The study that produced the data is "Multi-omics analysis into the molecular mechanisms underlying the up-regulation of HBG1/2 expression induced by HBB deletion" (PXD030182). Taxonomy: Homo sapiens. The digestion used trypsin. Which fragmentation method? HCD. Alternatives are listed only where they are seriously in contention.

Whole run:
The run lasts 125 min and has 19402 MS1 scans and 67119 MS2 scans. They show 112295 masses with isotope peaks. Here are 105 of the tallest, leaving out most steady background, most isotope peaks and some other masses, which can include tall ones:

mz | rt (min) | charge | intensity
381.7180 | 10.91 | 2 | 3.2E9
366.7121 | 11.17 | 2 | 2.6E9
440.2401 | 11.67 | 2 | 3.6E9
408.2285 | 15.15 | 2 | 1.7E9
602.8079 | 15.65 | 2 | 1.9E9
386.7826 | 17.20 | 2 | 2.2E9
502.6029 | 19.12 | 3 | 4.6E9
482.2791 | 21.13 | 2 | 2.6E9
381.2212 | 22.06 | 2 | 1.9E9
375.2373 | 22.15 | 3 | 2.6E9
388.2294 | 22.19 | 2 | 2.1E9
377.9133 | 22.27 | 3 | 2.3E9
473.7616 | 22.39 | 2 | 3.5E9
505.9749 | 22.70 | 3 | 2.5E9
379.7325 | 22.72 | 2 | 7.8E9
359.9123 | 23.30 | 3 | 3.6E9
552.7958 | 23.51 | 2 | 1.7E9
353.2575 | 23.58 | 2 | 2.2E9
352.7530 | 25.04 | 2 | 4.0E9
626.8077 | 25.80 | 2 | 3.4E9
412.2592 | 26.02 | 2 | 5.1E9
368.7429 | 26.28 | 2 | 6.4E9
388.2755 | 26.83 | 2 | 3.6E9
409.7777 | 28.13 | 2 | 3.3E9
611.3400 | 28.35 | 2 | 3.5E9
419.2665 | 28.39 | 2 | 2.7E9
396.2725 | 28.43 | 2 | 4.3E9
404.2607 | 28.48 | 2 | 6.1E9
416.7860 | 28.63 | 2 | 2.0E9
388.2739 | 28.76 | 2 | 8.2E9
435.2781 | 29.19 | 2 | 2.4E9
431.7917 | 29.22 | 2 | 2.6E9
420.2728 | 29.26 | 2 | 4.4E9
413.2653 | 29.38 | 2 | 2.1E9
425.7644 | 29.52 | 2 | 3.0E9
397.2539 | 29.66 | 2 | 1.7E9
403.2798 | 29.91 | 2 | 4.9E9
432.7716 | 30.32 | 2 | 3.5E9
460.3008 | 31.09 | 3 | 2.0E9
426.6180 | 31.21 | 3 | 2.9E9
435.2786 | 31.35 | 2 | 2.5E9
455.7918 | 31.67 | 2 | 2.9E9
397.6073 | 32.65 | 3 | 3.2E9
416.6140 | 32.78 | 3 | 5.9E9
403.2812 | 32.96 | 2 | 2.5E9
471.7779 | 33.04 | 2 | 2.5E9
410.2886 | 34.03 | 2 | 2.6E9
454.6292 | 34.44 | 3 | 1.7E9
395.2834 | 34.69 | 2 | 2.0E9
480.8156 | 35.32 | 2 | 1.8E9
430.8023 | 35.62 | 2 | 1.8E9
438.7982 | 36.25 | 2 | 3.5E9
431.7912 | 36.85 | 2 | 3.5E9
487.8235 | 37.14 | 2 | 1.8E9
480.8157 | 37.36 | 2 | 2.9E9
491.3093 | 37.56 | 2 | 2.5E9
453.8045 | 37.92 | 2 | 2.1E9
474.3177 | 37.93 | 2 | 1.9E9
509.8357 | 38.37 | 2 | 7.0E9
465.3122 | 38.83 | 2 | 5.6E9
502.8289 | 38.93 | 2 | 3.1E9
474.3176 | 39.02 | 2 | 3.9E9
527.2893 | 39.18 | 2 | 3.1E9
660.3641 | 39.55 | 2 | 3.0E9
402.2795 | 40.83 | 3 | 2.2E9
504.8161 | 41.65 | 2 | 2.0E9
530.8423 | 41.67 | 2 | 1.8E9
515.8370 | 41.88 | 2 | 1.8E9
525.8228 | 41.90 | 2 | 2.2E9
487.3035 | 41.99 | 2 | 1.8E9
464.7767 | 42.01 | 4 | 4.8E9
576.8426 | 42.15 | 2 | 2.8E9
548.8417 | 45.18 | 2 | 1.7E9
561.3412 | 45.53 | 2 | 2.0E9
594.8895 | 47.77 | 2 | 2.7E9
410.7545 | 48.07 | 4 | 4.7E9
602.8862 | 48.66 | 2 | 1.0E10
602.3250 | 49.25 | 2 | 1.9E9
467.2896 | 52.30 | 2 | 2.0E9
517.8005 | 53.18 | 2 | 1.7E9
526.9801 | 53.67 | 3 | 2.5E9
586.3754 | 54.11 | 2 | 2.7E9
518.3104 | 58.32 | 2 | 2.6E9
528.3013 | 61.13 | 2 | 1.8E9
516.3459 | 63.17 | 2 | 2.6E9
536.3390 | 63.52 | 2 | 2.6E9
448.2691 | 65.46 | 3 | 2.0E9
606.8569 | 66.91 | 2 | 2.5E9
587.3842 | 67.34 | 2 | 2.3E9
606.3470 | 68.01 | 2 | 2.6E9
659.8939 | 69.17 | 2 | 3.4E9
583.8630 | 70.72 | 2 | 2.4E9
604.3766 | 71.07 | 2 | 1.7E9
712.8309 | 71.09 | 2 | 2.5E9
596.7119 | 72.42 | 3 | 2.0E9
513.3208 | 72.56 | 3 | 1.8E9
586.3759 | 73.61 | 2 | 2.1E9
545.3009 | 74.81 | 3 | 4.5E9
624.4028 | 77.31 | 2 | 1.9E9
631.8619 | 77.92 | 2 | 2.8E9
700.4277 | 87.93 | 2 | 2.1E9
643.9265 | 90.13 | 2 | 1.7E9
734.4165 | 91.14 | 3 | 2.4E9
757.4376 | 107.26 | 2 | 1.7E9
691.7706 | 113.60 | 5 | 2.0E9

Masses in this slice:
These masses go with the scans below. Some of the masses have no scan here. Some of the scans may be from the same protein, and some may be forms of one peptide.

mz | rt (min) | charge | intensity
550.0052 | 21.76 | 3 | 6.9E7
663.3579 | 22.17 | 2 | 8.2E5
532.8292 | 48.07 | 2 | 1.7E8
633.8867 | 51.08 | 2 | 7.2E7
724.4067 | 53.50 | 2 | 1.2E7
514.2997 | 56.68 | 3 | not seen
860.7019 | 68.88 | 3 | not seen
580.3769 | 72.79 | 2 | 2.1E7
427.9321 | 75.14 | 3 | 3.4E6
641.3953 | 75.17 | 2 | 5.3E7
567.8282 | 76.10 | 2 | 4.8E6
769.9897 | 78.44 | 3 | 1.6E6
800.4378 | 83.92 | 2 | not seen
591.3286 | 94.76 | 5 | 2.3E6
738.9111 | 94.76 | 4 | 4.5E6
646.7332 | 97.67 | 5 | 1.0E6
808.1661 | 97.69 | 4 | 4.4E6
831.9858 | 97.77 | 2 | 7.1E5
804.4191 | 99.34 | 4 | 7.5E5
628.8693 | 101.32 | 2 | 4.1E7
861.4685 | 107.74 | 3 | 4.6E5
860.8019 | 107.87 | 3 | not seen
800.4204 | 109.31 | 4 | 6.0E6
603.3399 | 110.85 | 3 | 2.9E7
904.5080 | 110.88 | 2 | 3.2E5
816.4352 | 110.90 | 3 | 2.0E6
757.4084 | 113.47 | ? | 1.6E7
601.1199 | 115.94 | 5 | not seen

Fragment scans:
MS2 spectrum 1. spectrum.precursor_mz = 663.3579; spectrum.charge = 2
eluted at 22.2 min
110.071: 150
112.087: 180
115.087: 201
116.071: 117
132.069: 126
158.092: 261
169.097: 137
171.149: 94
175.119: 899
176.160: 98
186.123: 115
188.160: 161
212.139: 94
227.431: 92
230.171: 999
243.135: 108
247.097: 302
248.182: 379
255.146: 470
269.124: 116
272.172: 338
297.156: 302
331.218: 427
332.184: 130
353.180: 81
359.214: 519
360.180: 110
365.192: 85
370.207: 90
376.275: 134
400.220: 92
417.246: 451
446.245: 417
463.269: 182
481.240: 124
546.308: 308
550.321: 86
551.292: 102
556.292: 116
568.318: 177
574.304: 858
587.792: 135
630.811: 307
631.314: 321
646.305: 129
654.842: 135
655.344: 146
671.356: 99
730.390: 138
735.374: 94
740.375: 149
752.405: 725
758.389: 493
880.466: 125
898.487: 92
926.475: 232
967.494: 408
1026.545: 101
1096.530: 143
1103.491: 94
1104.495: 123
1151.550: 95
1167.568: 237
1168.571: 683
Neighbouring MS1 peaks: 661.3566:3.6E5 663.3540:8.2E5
Fragment assignments: imm R-17 112.087, y1-17 158.092, PA internal 169.097, y1 175.119, tag ion 230.171, y2-17 255.146, y2 272.172, PAQ internal 297.156, a1 331.218, PSPA internal 353.180, b1 359.214, b2 446.245, PSPAQ internal 481.240, a3 546.308, y5-17 551.292, b3-18 556.292, y5 568.318, b3 574.304, precursor-17^2 654.842, precursor-17^2 isotope 655.344, b4 671.356, a5 730.390, y7-17 735.374, b5-18 740.375, y7 752.405, b5 758.389, y8 880.466, a7 898.487, b7 926.475, y9 967.494
Best match: [+229.1629]-ESQPSPAQPR
Reliability: 99%

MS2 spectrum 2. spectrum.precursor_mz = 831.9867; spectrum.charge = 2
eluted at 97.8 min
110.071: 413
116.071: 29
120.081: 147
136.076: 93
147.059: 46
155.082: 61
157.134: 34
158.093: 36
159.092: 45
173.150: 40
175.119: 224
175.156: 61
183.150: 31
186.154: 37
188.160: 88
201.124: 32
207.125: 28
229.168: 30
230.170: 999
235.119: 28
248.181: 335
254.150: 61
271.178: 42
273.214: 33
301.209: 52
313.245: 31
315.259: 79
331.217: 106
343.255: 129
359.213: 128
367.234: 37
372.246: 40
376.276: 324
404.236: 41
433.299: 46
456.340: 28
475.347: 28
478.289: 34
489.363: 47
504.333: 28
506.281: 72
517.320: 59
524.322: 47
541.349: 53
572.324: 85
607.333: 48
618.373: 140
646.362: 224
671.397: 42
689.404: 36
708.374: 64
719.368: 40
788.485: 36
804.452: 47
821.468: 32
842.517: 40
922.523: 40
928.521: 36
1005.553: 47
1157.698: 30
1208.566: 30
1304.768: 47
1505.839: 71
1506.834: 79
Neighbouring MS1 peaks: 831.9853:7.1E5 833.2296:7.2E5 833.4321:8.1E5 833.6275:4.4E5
Fragment assignments: imm F 120.081, y1-17 158.093, y1 175.119, tag ion 230.170, VPG internal 254.150, y2-17 271.178, a1 331.217, b1 359.213, PGVI internal 367.234, a2 478.289, b2 506.281, y5-17 524.322, y5 541.349, b3 607.333, b4 708.374, b5 821.468, y8 842.517, b6 922.523, b7-18 1005.553, y11 1157.698, y12 1304.768
Best match: [+229.1629]-EFTTLTTVPGVIR
Reliability: 99%

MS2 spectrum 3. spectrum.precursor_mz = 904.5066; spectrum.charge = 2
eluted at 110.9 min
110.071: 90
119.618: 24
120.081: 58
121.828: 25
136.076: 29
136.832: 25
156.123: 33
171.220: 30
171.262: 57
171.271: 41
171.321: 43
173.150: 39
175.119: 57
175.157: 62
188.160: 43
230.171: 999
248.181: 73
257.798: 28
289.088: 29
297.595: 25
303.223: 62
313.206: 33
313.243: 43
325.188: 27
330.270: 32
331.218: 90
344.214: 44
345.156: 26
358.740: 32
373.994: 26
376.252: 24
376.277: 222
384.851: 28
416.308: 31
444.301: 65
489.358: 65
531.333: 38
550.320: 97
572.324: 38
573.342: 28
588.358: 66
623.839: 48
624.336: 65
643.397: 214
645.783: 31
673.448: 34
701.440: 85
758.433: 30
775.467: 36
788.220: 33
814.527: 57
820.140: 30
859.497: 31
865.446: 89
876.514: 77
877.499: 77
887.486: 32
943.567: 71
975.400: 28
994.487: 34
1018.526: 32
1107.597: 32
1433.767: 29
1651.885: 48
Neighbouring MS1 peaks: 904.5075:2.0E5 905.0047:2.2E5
Fragment assignments: tag ion 230.171, a1 303.223, b1 331.218, y1 376.277, a2 416.308, b2 444.301, b3 531.333, y2 550.320, b4 588.358, a5 673.448, b5 701.440, b6 814.527, y4 865.446, b7 943.567, y5 994.487
Best match: [+229.1629]-TLSGLLEWEC[+71.0371]K[+229.1629]
Reliability: 90%

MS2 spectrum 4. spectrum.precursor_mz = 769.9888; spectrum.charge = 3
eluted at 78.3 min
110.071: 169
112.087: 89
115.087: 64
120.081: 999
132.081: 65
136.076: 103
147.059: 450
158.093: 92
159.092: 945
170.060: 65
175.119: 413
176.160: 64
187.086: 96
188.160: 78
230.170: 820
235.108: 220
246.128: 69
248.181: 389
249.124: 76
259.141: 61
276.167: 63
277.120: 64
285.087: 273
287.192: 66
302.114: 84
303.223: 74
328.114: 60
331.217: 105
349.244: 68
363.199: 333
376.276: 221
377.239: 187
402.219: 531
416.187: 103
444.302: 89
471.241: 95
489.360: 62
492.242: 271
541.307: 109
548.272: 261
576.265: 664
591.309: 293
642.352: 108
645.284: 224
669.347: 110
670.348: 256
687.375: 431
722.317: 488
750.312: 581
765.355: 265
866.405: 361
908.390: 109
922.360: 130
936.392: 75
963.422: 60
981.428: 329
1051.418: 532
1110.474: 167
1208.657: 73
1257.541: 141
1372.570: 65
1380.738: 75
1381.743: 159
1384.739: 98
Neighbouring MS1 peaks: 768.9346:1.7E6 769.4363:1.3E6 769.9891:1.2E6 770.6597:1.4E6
Fragment assignments: imm R-17 112.087, imm F 120.081, y1-17 158.093, imm W 159.092, y1 175.119, tag ion 230.170, FE-28 internal 249.124, y2-17 259.141, y2 276.167, FE internal 277.120, b1 287.192, WD internal 302.114, y3 363.199, b2 402.219, y4 492.242, a3 548.272, b3 576.265, y5 591.309, a4 722.317, b4 750.312, y6 765.355, y7 866.405, a5 908.390, b5 936.392, y8-18 963.422, y8 981.428, b6 1051.418, y9 1110.474, y10 1257.541, y11 1372.570
Best match: [+229.1629]-GDC[+71.0371]C[+71.0371]WDFEDTC[+71.0371]VESTR
Reliability: 90%

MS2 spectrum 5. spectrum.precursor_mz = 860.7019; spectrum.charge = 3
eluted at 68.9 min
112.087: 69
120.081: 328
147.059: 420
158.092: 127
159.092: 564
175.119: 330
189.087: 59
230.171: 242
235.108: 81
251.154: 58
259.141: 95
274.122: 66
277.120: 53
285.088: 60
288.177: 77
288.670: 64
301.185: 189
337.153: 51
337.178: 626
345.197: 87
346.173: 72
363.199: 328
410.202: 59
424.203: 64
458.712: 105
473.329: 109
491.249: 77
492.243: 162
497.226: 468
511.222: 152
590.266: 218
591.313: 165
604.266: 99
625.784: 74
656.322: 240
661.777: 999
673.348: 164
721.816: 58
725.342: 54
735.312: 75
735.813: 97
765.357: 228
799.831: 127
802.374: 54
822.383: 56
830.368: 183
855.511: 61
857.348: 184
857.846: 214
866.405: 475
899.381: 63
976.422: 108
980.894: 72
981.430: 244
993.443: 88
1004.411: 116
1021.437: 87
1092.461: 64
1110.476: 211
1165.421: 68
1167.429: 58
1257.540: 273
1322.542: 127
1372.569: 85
Fragment assignments: imm R-17 112.087, imm F 120.081, y1-17 158.092, imm W 159.092, y1 175.119, ST internal 189.087, tag ion 230.171, b2^2 251.154, y2-17 259.141, C[+71.0371]V internal 274.122, FE internal 277.120, b4^2 337.178, b1 345.197, y3-17 346.173, y3 363.199, b5^2 424.203, y4 492.243, b6^2 511.222, y5 591.313, b7^2 604.266, b4-17 656.322, b8^2 661.777, b4 673.348, b9^2 735.312, b9^2 isotope 735.813, y6 765.357, b10^2 799.831, b5-17 830.368, b11^2 857.348, y13-18^2 857.846, y7 866.405, y8 981.430, a6 993.443, b6-17 1004.411, b6 1021.437, y9-18 1092.461, y9 1110.476, y10 1257.540, b8 1322.542, y11 1372.569
Best match: [+229.1629]-DRGDC[+71.0371]C[+71.0371]WDFEDTC[+71.0371]VESTR via the M+1 peak
Reliability: 90%

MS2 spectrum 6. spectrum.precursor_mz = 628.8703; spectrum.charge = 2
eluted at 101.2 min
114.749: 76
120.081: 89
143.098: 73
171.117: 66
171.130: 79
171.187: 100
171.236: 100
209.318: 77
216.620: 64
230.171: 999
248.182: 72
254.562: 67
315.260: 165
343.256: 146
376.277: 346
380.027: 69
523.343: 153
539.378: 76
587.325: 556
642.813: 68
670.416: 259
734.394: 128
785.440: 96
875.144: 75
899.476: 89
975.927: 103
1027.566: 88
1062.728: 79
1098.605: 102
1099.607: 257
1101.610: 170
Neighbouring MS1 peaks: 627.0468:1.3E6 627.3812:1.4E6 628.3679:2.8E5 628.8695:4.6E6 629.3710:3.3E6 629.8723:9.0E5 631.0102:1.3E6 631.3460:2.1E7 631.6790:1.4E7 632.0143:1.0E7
Fragment assignments: no assignments
Best match: no peptide assigned

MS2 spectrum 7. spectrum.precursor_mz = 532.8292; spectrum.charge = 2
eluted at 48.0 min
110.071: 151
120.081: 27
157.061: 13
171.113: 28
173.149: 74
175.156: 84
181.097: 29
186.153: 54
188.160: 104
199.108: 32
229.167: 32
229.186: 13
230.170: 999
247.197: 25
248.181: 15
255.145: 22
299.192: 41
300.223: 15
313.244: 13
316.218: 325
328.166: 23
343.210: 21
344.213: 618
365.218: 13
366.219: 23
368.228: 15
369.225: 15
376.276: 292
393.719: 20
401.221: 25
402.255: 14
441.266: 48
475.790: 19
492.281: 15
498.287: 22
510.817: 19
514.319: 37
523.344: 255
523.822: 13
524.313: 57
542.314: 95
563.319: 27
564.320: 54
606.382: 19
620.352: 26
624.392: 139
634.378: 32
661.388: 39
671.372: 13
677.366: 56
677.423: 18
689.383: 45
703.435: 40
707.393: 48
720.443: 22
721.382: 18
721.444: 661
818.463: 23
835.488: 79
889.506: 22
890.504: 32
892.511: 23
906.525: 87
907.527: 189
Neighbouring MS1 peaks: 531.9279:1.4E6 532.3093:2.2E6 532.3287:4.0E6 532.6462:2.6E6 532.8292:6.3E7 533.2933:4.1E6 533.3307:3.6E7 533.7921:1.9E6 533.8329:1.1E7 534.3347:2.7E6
Fragment assignments: no assignments
Best match: none found

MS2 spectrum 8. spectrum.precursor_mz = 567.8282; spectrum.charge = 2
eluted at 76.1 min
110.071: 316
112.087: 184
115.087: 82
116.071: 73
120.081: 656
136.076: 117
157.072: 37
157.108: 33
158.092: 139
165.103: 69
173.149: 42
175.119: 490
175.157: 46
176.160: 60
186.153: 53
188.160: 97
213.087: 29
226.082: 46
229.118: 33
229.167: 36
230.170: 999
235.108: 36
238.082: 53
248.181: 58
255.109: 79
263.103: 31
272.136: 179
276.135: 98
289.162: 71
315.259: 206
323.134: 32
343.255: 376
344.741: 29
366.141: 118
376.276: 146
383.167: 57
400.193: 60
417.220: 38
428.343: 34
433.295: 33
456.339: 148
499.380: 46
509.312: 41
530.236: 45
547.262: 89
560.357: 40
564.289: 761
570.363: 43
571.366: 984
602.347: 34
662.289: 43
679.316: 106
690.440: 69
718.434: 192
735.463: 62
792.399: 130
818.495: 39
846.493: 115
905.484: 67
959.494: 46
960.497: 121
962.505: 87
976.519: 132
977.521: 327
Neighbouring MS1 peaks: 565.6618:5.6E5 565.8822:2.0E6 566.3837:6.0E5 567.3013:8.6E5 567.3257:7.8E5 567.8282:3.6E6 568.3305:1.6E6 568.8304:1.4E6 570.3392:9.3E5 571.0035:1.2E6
Fragment assignments: imm R-17 112.087, imm F 120.081, y1-18 157.108, y1-17 158.092, y1 175.119, LD internal 229.118, tag ion 230.170, DF-28 internal 235.108, DF internal 263.103, y2-17 272.136, FQ internal 276.135, y2 289.162, a1 315.259, b1 343.255, y3-17 400.193, y3 417.220, a2 428.343, b2 456.339, y4-17 547.262, y4 564.289, b3 571.366, y5-17 662.289, y5 679.316, a4 690.440, b4 718.434, y6 792.399, a5 818.495, b5 846.493
Best match: [+229.1629]-LLDFQNR
Reliability: 85%
Next best: [+229.1629]-LIDFQNR (10%)
These differ only by I and L, which have the same mass.

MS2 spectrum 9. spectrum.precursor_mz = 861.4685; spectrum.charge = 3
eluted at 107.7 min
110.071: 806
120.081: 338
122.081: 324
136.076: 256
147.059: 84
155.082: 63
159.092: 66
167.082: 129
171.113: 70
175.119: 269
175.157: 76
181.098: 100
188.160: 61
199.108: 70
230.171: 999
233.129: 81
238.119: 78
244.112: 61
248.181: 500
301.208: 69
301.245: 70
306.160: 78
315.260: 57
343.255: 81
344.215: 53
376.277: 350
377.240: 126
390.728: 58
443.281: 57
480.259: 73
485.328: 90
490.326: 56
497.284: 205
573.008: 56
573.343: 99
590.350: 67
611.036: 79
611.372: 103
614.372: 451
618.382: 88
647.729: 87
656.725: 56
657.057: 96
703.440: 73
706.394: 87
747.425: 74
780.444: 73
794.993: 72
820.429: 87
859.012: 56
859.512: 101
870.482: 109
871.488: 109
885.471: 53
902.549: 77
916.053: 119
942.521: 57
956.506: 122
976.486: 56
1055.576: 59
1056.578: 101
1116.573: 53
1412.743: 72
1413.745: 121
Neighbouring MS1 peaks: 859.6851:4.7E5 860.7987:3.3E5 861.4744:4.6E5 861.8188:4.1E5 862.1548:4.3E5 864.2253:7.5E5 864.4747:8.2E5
Fragment assignments: imm Y 136.076, y1 175.119, tag ion 230.171, b1 301.208, y4-17 480.259, b3 485.328, y4 497.284, b4 614.372, y7 870.482, y7 isotope 871.488, b6 885.471, b7 956.506, b8 1055.576, b8 isotope 1056.578, y12 1412.743, y12 isotope 1413.745
Best match: [+229.1629]-ALAEPC[+71.0371]AVLPTVC[+71.0371]APYIPPQR via the M+2 peak
Reliability: 90%

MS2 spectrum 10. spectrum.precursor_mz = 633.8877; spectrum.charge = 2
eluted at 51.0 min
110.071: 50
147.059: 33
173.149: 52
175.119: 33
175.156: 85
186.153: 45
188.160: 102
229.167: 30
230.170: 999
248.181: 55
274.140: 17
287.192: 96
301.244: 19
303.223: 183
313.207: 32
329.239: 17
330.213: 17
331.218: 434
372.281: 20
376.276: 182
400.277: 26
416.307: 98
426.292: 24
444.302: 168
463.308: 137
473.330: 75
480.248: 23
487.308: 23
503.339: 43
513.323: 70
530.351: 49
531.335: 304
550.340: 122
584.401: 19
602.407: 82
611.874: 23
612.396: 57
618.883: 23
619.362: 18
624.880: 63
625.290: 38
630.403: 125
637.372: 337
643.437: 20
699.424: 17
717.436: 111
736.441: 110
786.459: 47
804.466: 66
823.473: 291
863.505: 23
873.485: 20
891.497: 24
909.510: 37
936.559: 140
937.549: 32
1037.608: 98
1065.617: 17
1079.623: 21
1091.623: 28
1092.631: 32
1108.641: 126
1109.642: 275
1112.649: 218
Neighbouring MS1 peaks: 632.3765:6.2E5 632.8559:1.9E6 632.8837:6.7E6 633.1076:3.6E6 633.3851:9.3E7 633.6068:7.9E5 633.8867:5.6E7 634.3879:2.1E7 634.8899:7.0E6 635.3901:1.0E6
Fragment assignments: tag ion 230.170, SVS internal 274.140, a1 303.223, b1 331.218, y1 376.276, a2 416.307, b2-18 426.292, b2 444.302, y2 463.308, a3 503.339, b3-18 513.323, b3 531.335, y3 550.340, a4 602.407, b4-18 612.396, y4-18 619.362, precursor-18^2 624.880, b4 630.403, y4 637.372, b5-18 699.424, b5 717.436, y5 736.441, b6-18 786.459, b6 804.466, y6 823.473, a7 863.505, b7-18 873.485, b7 891.497, y7 936.559
Best match: [+229.1629]-TISVSSSK[+229.1629]
Reliability: 99%

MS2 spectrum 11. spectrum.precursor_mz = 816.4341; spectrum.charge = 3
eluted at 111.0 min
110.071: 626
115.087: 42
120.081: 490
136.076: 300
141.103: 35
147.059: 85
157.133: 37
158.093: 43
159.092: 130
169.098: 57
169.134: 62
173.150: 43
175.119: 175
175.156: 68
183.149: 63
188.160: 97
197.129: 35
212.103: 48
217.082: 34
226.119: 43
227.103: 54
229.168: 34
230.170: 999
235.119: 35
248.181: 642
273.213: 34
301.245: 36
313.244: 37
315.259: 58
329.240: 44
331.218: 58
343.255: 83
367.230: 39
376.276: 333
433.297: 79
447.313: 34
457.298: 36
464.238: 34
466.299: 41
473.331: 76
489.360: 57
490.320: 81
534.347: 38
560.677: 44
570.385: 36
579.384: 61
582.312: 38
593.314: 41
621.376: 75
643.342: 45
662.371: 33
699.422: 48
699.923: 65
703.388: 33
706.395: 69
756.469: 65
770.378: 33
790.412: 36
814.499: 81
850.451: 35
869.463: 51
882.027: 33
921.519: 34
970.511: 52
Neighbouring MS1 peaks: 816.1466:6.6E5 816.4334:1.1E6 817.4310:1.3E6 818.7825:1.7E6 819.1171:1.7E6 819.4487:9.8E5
Fragment assignments: imm Y 136.076, imm W 159.092, tag ion 230.170, a1 273.213, y1 376.276, y2 490.320, b3 593.314, b4 706.395, y5 814.499, b5 869.463, b6 970.511
Best match: [+229.1629]-AEYLYTWDTLM[+15.9949]PNINK[+229.1629] via the M+1 peak
Reliability: 60%
Next best: something unlisted (40%)

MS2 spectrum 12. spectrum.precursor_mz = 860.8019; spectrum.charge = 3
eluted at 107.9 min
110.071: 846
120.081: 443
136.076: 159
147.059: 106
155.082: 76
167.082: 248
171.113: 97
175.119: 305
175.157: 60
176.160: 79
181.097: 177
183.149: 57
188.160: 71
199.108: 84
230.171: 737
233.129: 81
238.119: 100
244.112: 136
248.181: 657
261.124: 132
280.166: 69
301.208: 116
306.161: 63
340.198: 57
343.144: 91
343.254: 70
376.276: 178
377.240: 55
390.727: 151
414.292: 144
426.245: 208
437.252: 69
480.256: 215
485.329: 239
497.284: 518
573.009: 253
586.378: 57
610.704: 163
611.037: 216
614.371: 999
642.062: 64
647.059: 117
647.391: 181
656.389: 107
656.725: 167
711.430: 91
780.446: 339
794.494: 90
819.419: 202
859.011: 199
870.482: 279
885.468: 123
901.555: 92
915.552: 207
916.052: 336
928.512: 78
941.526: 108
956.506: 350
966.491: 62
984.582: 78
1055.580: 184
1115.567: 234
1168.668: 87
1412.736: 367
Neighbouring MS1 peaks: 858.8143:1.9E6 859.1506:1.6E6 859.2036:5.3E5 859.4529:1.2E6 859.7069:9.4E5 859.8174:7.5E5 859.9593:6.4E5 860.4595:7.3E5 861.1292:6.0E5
Fragment assignments: imm Y 136.076, y1 175.119, tag ion 230.171, b1 301.208, PC[+71.0371]A internal 343.144, b2 414.292, y4-17 480.256, b3 485.329, y4 497.284, a4 586.378, b4 614.371, b5 711.430, y7 870.482, b6 885.468, a7 928.512, y8 941.526, b7 956.506, b8 1055.580, y9 1115.567, b9 1168.668, y12 1412.736
Best match: [+229.1629]-ALAEPC[+71.0371]AVLPTVC[+71.0371]APYIPPQR
Reliability: 90%

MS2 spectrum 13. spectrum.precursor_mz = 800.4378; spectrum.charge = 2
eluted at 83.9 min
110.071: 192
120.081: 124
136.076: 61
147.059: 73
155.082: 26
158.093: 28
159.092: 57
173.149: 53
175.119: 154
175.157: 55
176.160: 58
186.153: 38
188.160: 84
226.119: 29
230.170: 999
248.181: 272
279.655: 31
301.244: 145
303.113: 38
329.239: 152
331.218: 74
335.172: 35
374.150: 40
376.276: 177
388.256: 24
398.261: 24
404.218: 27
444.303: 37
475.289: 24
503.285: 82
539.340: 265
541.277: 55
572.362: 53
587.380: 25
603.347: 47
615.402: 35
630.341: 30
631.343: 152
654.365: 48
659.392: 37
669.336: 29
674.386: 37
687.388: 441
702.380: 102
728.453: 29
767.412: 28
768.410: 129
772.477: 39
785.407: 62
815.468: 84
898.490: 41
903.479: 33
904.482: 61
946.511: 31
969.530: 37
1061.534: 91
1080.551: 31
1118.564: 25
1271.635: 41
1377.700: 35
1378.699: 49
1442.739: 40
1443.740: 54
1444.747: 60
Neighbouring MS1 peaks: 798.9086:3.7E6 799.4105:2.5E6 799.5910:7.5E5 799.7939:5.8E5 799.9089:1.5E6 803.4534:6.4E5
Fragment assignments: imm Y 136.076, tag ion 230.170, a1 301.244, b1 329.239, C[+71.0371]QA internal 374.150, y1 376.276, a2 475.289, b2 503.285, y2 539.340, a3 603.347, b3 631.343, y3 654.365, a4 674.386, b4 702.380, y4 785.407, b5 815.468, y5 898.490, b6 946.511, y6 969.530, b7 1061.534, y7-17 1080.551, y8 1271.635
Best match: [+229.1629]-VC[+71.0371]QALMDYK[+229.1629]
Reliability: 90%

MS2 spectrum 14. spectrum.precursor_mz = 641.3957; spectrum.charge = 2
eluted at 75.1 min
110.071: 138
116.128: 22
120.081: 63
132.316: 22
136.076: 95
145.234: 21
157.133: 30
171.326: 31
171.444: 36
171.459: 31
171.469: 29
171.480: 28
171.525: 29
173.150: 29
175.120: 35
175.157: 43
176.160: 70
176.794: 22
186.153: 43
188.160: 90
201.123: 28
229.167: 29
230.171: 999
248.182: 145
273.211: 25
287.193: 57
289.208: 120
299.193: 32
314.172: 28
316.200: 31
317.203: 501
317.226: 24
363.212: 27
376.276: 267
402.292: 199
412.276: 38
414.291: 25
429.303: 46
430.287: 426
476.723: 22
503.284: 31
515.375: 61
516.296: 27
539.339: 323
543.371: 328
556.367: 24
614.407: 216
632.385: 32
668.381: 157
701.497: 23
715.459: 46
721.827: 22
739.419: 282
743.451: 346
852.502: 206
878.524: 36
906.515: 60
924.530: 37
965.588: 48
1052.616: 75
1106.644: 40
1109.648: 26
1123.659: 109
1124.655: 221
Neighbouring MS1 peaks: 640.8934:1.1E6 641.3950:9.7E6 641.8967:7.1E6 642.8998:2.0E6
Fragment assignments: imm Y 136.076, tag ion 230.171, a1 289.208, LAE internal 314.172, b1 317.203, y1 376.276, a2 402.292, b2-18 412.276, b2 430.287, a3 515.375, y2 539.339, b3 543.371, b4 614.407, precursor-18^2 632.385, y3 668.381, a5 715.459, y4 739.419, b5 743.451, y5 852.502, a6 878.524, b6 906.515, y6 965.588
Best match: [+229.1629]-SILAEYK[+229.1629]
Reliability: 99%

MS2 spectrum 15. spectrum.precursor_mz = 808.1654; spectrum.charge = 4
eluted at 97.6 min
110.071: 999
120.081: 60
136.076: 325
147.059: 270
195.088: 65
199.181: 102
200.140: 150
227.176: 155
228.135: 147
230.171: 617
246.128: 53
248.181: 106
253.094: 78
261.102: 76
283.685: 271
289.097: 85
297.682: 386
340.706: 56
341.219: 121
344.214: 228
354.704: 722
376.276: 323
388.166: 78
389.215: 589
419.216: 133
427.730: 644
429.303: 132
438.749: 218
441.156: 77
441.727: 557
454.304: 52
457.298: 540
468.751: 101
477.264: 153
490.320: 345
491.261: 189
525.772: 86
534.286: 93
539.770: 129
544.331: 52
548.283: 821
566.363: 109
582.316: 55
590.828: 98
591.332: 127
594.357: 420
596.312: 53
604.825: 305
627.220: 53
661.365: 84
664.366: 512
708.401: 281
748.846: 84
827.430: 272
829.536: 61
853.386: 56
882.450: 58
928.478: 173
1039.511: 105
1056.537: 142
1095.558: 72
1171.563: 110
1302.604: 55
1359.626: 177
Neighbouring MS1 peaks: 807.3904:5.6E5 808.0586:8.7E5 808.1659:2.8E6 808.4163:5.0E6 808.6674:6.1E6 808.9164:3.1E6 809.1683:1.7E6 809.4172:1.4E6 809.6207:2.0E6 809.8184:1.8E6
Fragment assignments: imm H 110.071, imm Y 136.076, HG internal 195.088, II-28 internal 199.181, NI-28 internal 200.140, II internal 227.176, NI internal 228.135, tag ion 230.171, DH internal 253.094, NC[+71.0371]-28 internal 261.102, NC[+71.0371] internal 289.097, b3^2 297.682, NII internal 341.219, b1 344.214, b4^2 354.704, y1 376.276, NC[+71.0371]V internal 388.166, a2 429.303, DHGM internal 441.156, b5^2 441.727, NIIL internal 454.304, b2 457.298, y2 490.320, b6^2 491.261, b7-17^2 539.770, b7^2 548.283, a3 566.363, b3 594.357, b8-17^2 596.312, b8^2 604.825, b9^2 661.365, y3 664.366, b4 708.401, y10^2 748.846, y4 827.430, b5 882.450, y5 928.478, y6-17 1039.511, y6 1056.537, b7 1095.558, y7 1171.563, y8 1302.604, y9 1359.626
Best match: [+229.1629]-NLHNC[+71.0371]VNIILLADHGMDQTYC[+71.0371]NK[+229.1629]
Reliability: 90%

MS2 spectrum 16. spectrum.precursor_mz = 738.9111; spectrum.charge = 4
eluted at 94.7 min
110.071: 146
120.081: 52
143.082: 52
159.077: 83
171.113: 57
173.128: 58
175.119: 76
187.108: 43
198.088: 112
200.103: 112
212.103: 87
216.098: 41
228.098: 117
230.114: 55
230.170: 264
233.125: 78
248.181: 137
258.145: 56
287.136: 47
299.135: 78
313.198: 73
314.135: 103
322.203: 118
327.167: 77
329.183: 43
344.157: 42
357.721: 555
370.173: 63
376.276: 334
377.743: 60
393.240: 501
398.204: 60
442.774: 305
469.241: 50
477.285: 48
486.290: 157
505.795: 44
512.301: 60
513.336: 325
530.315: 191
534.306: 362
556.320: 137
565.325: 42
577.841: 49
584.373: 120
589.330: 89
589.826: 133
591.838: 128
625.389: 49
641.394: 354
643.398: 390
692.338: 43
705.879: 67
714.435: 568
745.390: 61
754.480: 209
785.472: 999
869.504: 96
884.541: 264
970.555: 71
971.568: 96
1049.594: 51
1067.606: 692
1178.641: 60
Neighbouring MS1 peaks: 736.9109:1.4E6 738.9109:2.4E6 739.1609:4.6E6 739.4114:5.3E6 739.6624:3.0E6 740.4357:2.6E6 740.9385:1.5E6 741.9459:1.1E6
Fragment assignments: imm H 110.071, AA internal 143.082, AS internal 159.077, AV internal 171.113, VS internal 187.108, GSA-18 internal 198.088, AQ internal 200.103, AAS-18 internal 212.103, GSA internal 216.098, AAS internal 230.114, tag ion 230.170, AVS internal 258.145, SAQ internal 287.136, PTD internal 314.135, QPT internal 327.167, AAVS internal 329.183, GSAQ internal 344.157, y1 376.276, y5^2 377.743, AQPT internal 398.204, b4-18 512.301, y2 513.336, b4 530.315, y8^2 534.306, y3 584.373, y9-18^2 589.330, y9-17^2 589.826, b5-18 625.389, y4 641.394, b5 643.398, y12^2 705.879, b6 714.435, y5 754.480, b7 785.472, y6 869.504, b8 884.541, y7 970.555, b9 971.568, y8-18 1049.594, y8 1067.606, y9-17 1178.641
Best match: [+229.1629]-AAASLAAVSGTAAASLGSAQPTDLGAHK[+229.1629]
Reliability: 99%

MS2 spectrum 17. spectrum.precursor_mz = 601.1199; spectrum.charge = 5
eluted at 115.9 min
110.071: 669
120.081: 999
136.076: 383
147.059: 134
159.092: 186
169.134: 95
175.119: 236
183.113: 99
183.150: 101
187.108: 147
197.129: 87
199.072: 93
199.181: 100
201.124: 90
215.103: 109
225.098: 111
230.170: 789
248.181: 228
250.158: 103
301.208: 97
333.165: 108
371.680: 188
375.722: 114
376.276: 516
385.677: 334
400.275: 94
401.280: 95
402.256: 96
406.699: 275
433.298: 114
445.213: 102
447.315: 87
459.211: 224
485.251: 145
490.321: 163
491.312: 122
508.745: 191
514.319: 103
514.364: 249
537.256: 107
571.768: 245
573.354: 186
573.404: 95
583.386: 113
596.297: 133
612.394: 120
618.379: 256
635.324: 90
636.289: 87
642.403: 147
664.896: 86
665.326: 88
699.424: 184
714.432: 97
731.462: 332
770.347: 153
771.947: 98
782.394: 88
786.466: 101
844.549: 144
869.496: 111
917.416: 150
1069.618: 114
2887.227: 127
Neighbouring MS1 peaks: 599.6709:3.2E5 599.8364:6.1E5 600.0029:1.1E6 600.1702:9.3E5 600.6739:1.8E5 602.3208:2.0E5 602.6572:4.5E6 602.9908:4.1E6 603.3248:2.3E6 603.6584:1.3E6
Fragment assignments: imm H 110.071, imm F 120.081, VD-28 internal 187.108, VD internal 215.103, SH internal 225.098, tag ion 230.170, y1 376.276, b4^2 385.677, b5^2 459.211, IFSH internal 485.251, y2 490.321, b6^2 508.745, b7^2 537.256, b8-18^2 571.768, b3 596.297, y3 618.379, b9-18^2 636.289, y9^2 664.896, y10^2 714.432, y4 731.462, b4 770.347, y11^2 771.947, y5 844.549, b5 917.416
Best match: [+229.1629]-HNDC[+71.0371]FVGSEAVDVIFSHLIQNK[+229.1629]
Reliability: 90%

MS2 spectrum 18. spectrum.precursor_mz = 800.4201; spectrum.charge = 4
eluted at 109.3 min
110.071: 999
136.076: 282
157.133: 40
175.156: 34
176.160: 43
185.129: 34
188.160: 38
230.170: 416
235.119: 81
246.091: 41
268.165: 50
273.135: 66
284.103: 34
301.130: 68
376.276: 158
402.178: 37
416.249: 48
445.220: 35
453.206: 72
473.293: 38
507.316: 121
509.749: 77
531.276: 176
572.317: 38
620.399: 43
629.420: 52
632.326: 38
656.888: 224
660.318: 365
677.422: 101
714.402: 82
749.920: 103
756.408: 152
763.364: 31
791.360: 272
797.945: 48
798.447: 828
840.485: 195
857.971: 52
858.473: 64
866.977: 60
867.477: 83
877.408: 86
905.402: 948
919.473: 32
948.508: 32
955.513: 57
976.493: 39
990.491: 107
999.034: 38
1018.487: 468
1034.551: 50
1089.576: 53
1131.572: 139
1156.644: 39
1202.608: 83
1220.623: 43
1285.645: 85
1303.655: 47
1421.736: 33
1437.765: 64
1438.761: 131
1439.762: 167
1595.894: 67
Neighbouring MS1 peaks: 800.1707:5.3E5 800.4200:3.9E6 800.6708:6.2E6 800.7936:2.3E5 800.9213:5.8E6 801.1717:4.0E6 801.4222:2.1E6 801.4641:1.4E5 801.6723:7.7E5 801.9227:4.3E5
Fragment assignments: imm H 110.071, imm Y 136.076, LA-28 internal 157.133, LA internal 185.129, tag ion 230.170, HP internal 235.119, MN internal 246.091, YH-28 internal 273.135, YH internal 301.130, y1 376.276, TYH internal 402.178, b1 416.249, DK[+229.1629] internal 473.293, y2 507.316, b2 531.276, y3 620.399, a3 632.326, y7^2 656.888, b3 660.318, y4 677.422, y8^2 714.402, y9^2 749.920, PADK[+229.1629]D internal 756.408, a4 763.364, b4 791.360, y10^2 798.447, y5 840.485, y11-18^2 857.971, y11-18^2 isotope 858.473, y11^2 866.977, y11^2 isotope 867.477, a5 877.408, b5 905.402, PADK[+229.1629]DY internal 919.473, y12^2 948.508, y6 955.513, a6 990.491, y13^2 999.034, b6 1018.487, y14^2 1034.551, b7 1131.572, b8 1202.608, b9-18 1285.645, b9 1303.655, y10 1595.894
Best match: [+229.1629]-WDEMNILATYHPADK[+229.1629]DYGLMK[+229.1629]
Reliability: 99%

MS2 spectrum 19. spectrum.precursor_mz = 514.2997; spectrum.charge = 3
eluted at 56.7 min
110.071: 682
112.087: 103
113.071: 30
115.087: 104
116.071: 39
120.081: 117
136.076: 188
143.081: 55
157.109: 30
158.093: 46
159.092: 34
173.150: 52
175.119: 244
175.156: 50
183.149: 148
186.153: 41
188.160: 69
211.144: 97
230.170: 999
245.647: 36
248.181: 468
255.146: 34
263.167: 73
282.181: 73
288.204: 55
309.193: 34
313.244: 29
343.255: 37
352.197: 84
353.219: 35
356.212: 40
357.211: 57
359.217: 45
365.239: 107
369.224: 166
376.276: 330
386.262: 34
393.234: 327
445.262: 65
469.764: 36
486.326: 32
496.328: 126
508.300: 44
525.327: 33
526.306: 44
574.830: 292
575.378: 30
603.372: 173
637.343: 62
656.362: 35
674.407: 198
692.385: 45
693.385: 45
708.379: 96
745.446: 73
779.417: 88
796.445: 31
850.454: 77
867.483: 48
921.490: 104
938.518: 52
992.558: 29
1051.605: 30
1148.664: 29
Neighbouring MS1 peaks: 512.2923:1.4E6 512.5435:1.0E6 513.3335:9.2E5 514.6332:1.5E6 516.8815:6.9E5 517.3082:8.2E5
Fragment assignments: imm R-17 112.087, imm Y 136.076, y1-18 157.109, y1-17 158.093, y1 175.119, tag ion 230.170, y2-17 255.146, y4^2 263.167, PLA internal 282.181, y3-17 352.197, PLAA internal 353.219, a1 365.239, y3 369.224, b1 393.234, y9^2 469.764, precursor-18^3 508.300, y4 525.327, y10^2 526.306, y11^2 574.830, a3 575.378, b3 603.372, y5-17 637.343, b4 674.407, y6-17 708.379, b5 745.446, y7-17 779.417, y7 796.445, y8-17 850.454, y8 867.483, y9-17 921.490, y9 938.518, y10 1051.605, y11 1148.664
Best match: [+229.1629]-YPLAAAAERPPR
Reliability: 99%

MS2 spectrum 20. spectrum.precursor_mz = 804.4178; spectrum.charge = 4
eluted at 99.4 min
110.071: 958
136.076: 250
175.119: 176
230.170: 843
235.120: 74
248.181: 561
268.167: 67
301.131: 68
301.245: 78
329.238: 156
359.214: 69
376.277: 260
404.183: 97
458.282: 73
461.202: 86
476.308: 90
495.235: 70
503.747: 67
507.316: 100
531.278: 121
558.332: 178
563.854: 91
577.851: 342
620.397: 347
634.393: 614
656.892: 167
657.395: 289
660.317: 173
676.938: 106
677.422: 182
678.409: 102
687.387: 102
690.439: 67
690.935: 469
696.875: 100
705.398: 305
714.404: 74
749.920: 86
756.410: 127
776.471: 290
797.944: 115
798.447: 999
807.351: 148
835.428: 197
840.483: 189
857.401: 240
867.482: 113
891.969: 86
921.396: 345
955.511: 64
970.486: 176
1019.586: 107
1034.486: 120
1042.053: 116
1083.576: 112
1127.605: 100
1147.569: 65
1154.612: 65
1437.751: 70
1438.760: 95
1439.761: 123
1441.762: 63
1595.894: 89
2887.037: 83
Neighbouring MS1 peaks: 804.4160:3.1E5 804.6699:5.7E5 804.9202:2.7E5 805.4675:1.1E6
Against scan 18, the neutral mass is about 15.99 Da heavier. Shared peaks include scan 18's y4, y5, y6, y7^2, y8^2, y9^2, y10 and y10^2. Shifted by that mass: that scan's b4 to 807.351, b5 to 921.396, b6 to 1034.486, b7 to 1147.569.
Fragment assignments: imm H 110.071, imm Y 136.076, tag ion 230.170, HP internal 235.120, YH internal 301.131, y1 376.277, y2 507.316, b2 531.278, y3 620.397, y7^2 656.892, b3 660.317, y4 677.422, y8-18^2 705.398, y8^2 714.404, y9^2 749.920, PADK[+229.1629]D internal 756.410, y10^2 798.447, b4 807.351, y5 840.483, b5-64 857.401, b5 921.396, y6 955.511, b6-64 970.486, b6 1034.486, b7 1147.569, b8-64 1154.612, y10 1595.894
Best match: [+229.1629]-WDEM[+15.9949]NILATYHPADK[+229.1629]DYGLMK[+229.1629]
Reliability: 99%

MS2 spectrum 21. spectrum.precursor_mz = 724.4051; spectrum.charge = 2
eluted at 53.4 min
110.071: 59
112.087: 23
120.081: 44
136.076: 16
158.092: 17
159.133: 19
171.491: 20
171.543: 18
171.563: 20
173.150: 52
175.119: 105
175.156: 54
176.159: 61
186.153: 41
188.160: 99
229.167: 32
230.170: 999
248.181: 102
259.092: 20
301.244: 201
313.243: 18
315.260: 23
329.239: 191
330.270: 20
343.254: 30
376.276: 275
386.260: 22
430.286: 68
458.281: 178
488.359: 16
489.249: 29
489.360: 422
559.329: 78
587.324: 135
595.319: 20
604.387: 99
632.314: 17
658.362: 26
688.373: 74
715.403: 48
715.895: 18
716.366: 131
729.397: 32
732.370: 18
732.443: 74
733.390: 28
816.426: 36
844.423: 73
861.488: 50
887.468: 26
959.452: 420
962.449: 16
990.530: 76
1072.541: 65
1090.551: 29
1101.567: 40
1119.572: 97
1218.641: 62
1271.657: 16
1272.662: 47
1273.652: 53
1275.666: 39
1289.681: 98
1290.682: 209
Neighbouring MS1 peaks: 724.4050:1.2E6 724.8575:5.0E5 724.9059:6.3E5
Fragment assignments: tag ion 230.170, EE internal 259.092, a1 301.244, b1 329.239, y1 376.276, a2 430.286, b2 458.281, y2 489.360, a3 559.329, b3 587.324, y3 604.387, a4 688.373, precursor-18^2 715.403, precursor-17^2 715.895, b4 716.366, y4 732.443, a5 816.426, b5 844.423, y5 861.488, b6 959.452, y6 990.530, b7 1072.541, y7-18 1101.567, y7 1119.572
Best match: [+229.1629]-VEEEQDLK[+229.1629]
Reliability: 99%

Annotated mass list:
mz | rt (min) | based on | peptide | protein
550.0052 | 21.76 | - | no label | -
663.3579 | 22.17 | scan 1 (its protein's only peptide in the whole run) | [+229.1629]-ESQPSPAQPR | FBXO31 (rests on one peptide)
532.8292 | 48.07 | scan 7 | no label | -
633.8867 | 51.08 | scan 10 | [+229.1629]-TISVSSSK[+229.1629] | FNBP4
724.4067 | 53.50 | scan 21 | [+229.1629]-VEEEQDLK[+229.1629] | FNBP4
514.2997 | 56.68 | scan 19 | [+229.1629]-YPLAAAAERPPR | IRF2BP2
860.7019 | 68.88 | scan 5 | [+229.1629]-DRGDC[+71.0371]C[+71.0371]WDFEDTC[+71.0371]VESTR via the M+1 peak | ENPP3
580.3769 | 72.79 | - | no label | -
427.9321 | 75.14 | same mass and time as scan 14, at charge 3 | [+229.1629]-SILAEYK[+229.1629] | DRG1
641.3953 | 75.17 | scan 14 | [+229.1629]-SILAEYK[+229.1629] | DRG1
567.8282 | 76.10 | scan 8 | [+229.1629]-LLDFQNR | DEPDC7 (or a close relative)
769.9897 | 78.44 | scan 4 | [+229.1629]-GDC[+71.0371]C[+71.0371]WDFEDTC[+71.0371]VESTR | ENPP3
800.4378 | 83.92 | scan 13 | [+229.1629]-VC[+71.0371]QALMDYK[+229.1629] | DEPDC7
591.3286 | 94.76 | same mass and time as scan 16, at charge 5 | [+229.1629]-AAASLAAVSGTAAASLGSAQPTDLGAHK[+229.1629] | IRF2BP2
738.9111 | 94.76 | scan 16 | [+229.1629]-AAASLAAVSGTAAASLGSAQPTDLGAHK[+229.1629] | IRF2BP2
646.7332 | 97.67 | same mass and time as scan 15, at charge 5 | [+229.1629]-NLHNC[+71.0371]VNIILLADHGMDQTYC[+71.0371]NK[+229.1629] | ENPP3
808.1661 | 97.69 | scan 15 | [+229.1629]-NLHNC[+71.0371]VNIILLADHGMDQTYC[+71.0371]NK[+229.1629] | ENPP3
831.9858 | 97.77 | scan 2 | [+229.1629]-EFTTLTTVPGVIR | DRG1
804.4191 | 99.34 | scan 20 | [+229.1629]-WDEM[+15.9949]NILATYHPADK[+229.1629]DYGLMK[+229.1629] | PPP1R2
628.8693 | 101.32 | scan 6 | no label | -
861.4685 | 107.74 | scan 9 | [+229.1629]-ALAEPC[+71.0371]AVLPTVC[+71.0371]APYIPPQR via the M+2 peak | BRD1
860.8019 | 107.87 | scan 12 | [+229.1629]-ALAEPC[+71.0371]AVLPTVC[+71.0371]APYIPPQR | BRD1
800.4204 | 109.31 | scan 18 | [+229.1629]-WDEMNILATYHPADK[+229.1629]DYGLMK[+229.1629] | PPP1R2
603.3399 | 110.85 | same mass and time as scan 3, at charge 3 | [+229.1629]-TLSGLLEWEC[+71.0371]K[+229.1629] | HNRNPLL
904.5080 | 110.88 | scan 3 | [+229.1629]-TLSGLLEWEC[+71.0371]K[+229.1629] | HNRNPLL
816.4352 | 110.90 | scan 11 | [+229.1629]-AEYLYTWDTLM[+15.9949]PNINK[+229.1629] via the M+1 peak (uncertain) | ENPP3, if the peptide is right
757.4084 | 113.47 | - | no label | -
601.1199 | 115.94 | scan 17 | [+229.1629]-HNDC[+71.0371]FVGSEAVDVIFSHLIQNK[+229.1629] | DEPDC7

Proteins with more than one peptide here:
- Scans 2 and 14: 2 peptides of Developmentally-regulated GTP-binding protein 1 (DRG1, Q9Y295). These scans cover residues 95-107 and 207-213 of its 367 residues.
- Scans 4, 5 and 15: 3 peptides of Ectonucleotide pyrophosphatase/phosphodiesterase family member 3 (ENPP3, O14638). These scans cover residues 77-94 and 360-382 of its 875 residues. Scan 11 may belong here too.
- Scans 8, 13 and 17: 3 peptides of DEP domain-containing protein 7 (DEPDC7, Q96QD5). These scans cover residues 62-83, 98-106 and 349-355 of its 511 residues. 1 of the peptides could also come from a close relative.
- Scans 10 and 21: 2 peptides of Formin-binding protein 4 (FNBP4, Q8N3X1). These scans cover residues 283-290 and 520-527 of its 1017 residues.
- Scans 16 and 19: 2 peptides of Interferon regulatory factor 2-binding protein 2 (IRF2BP2, Q7Z5L9). These scans cover residues 117-128 and 209-236 of its 587 residues.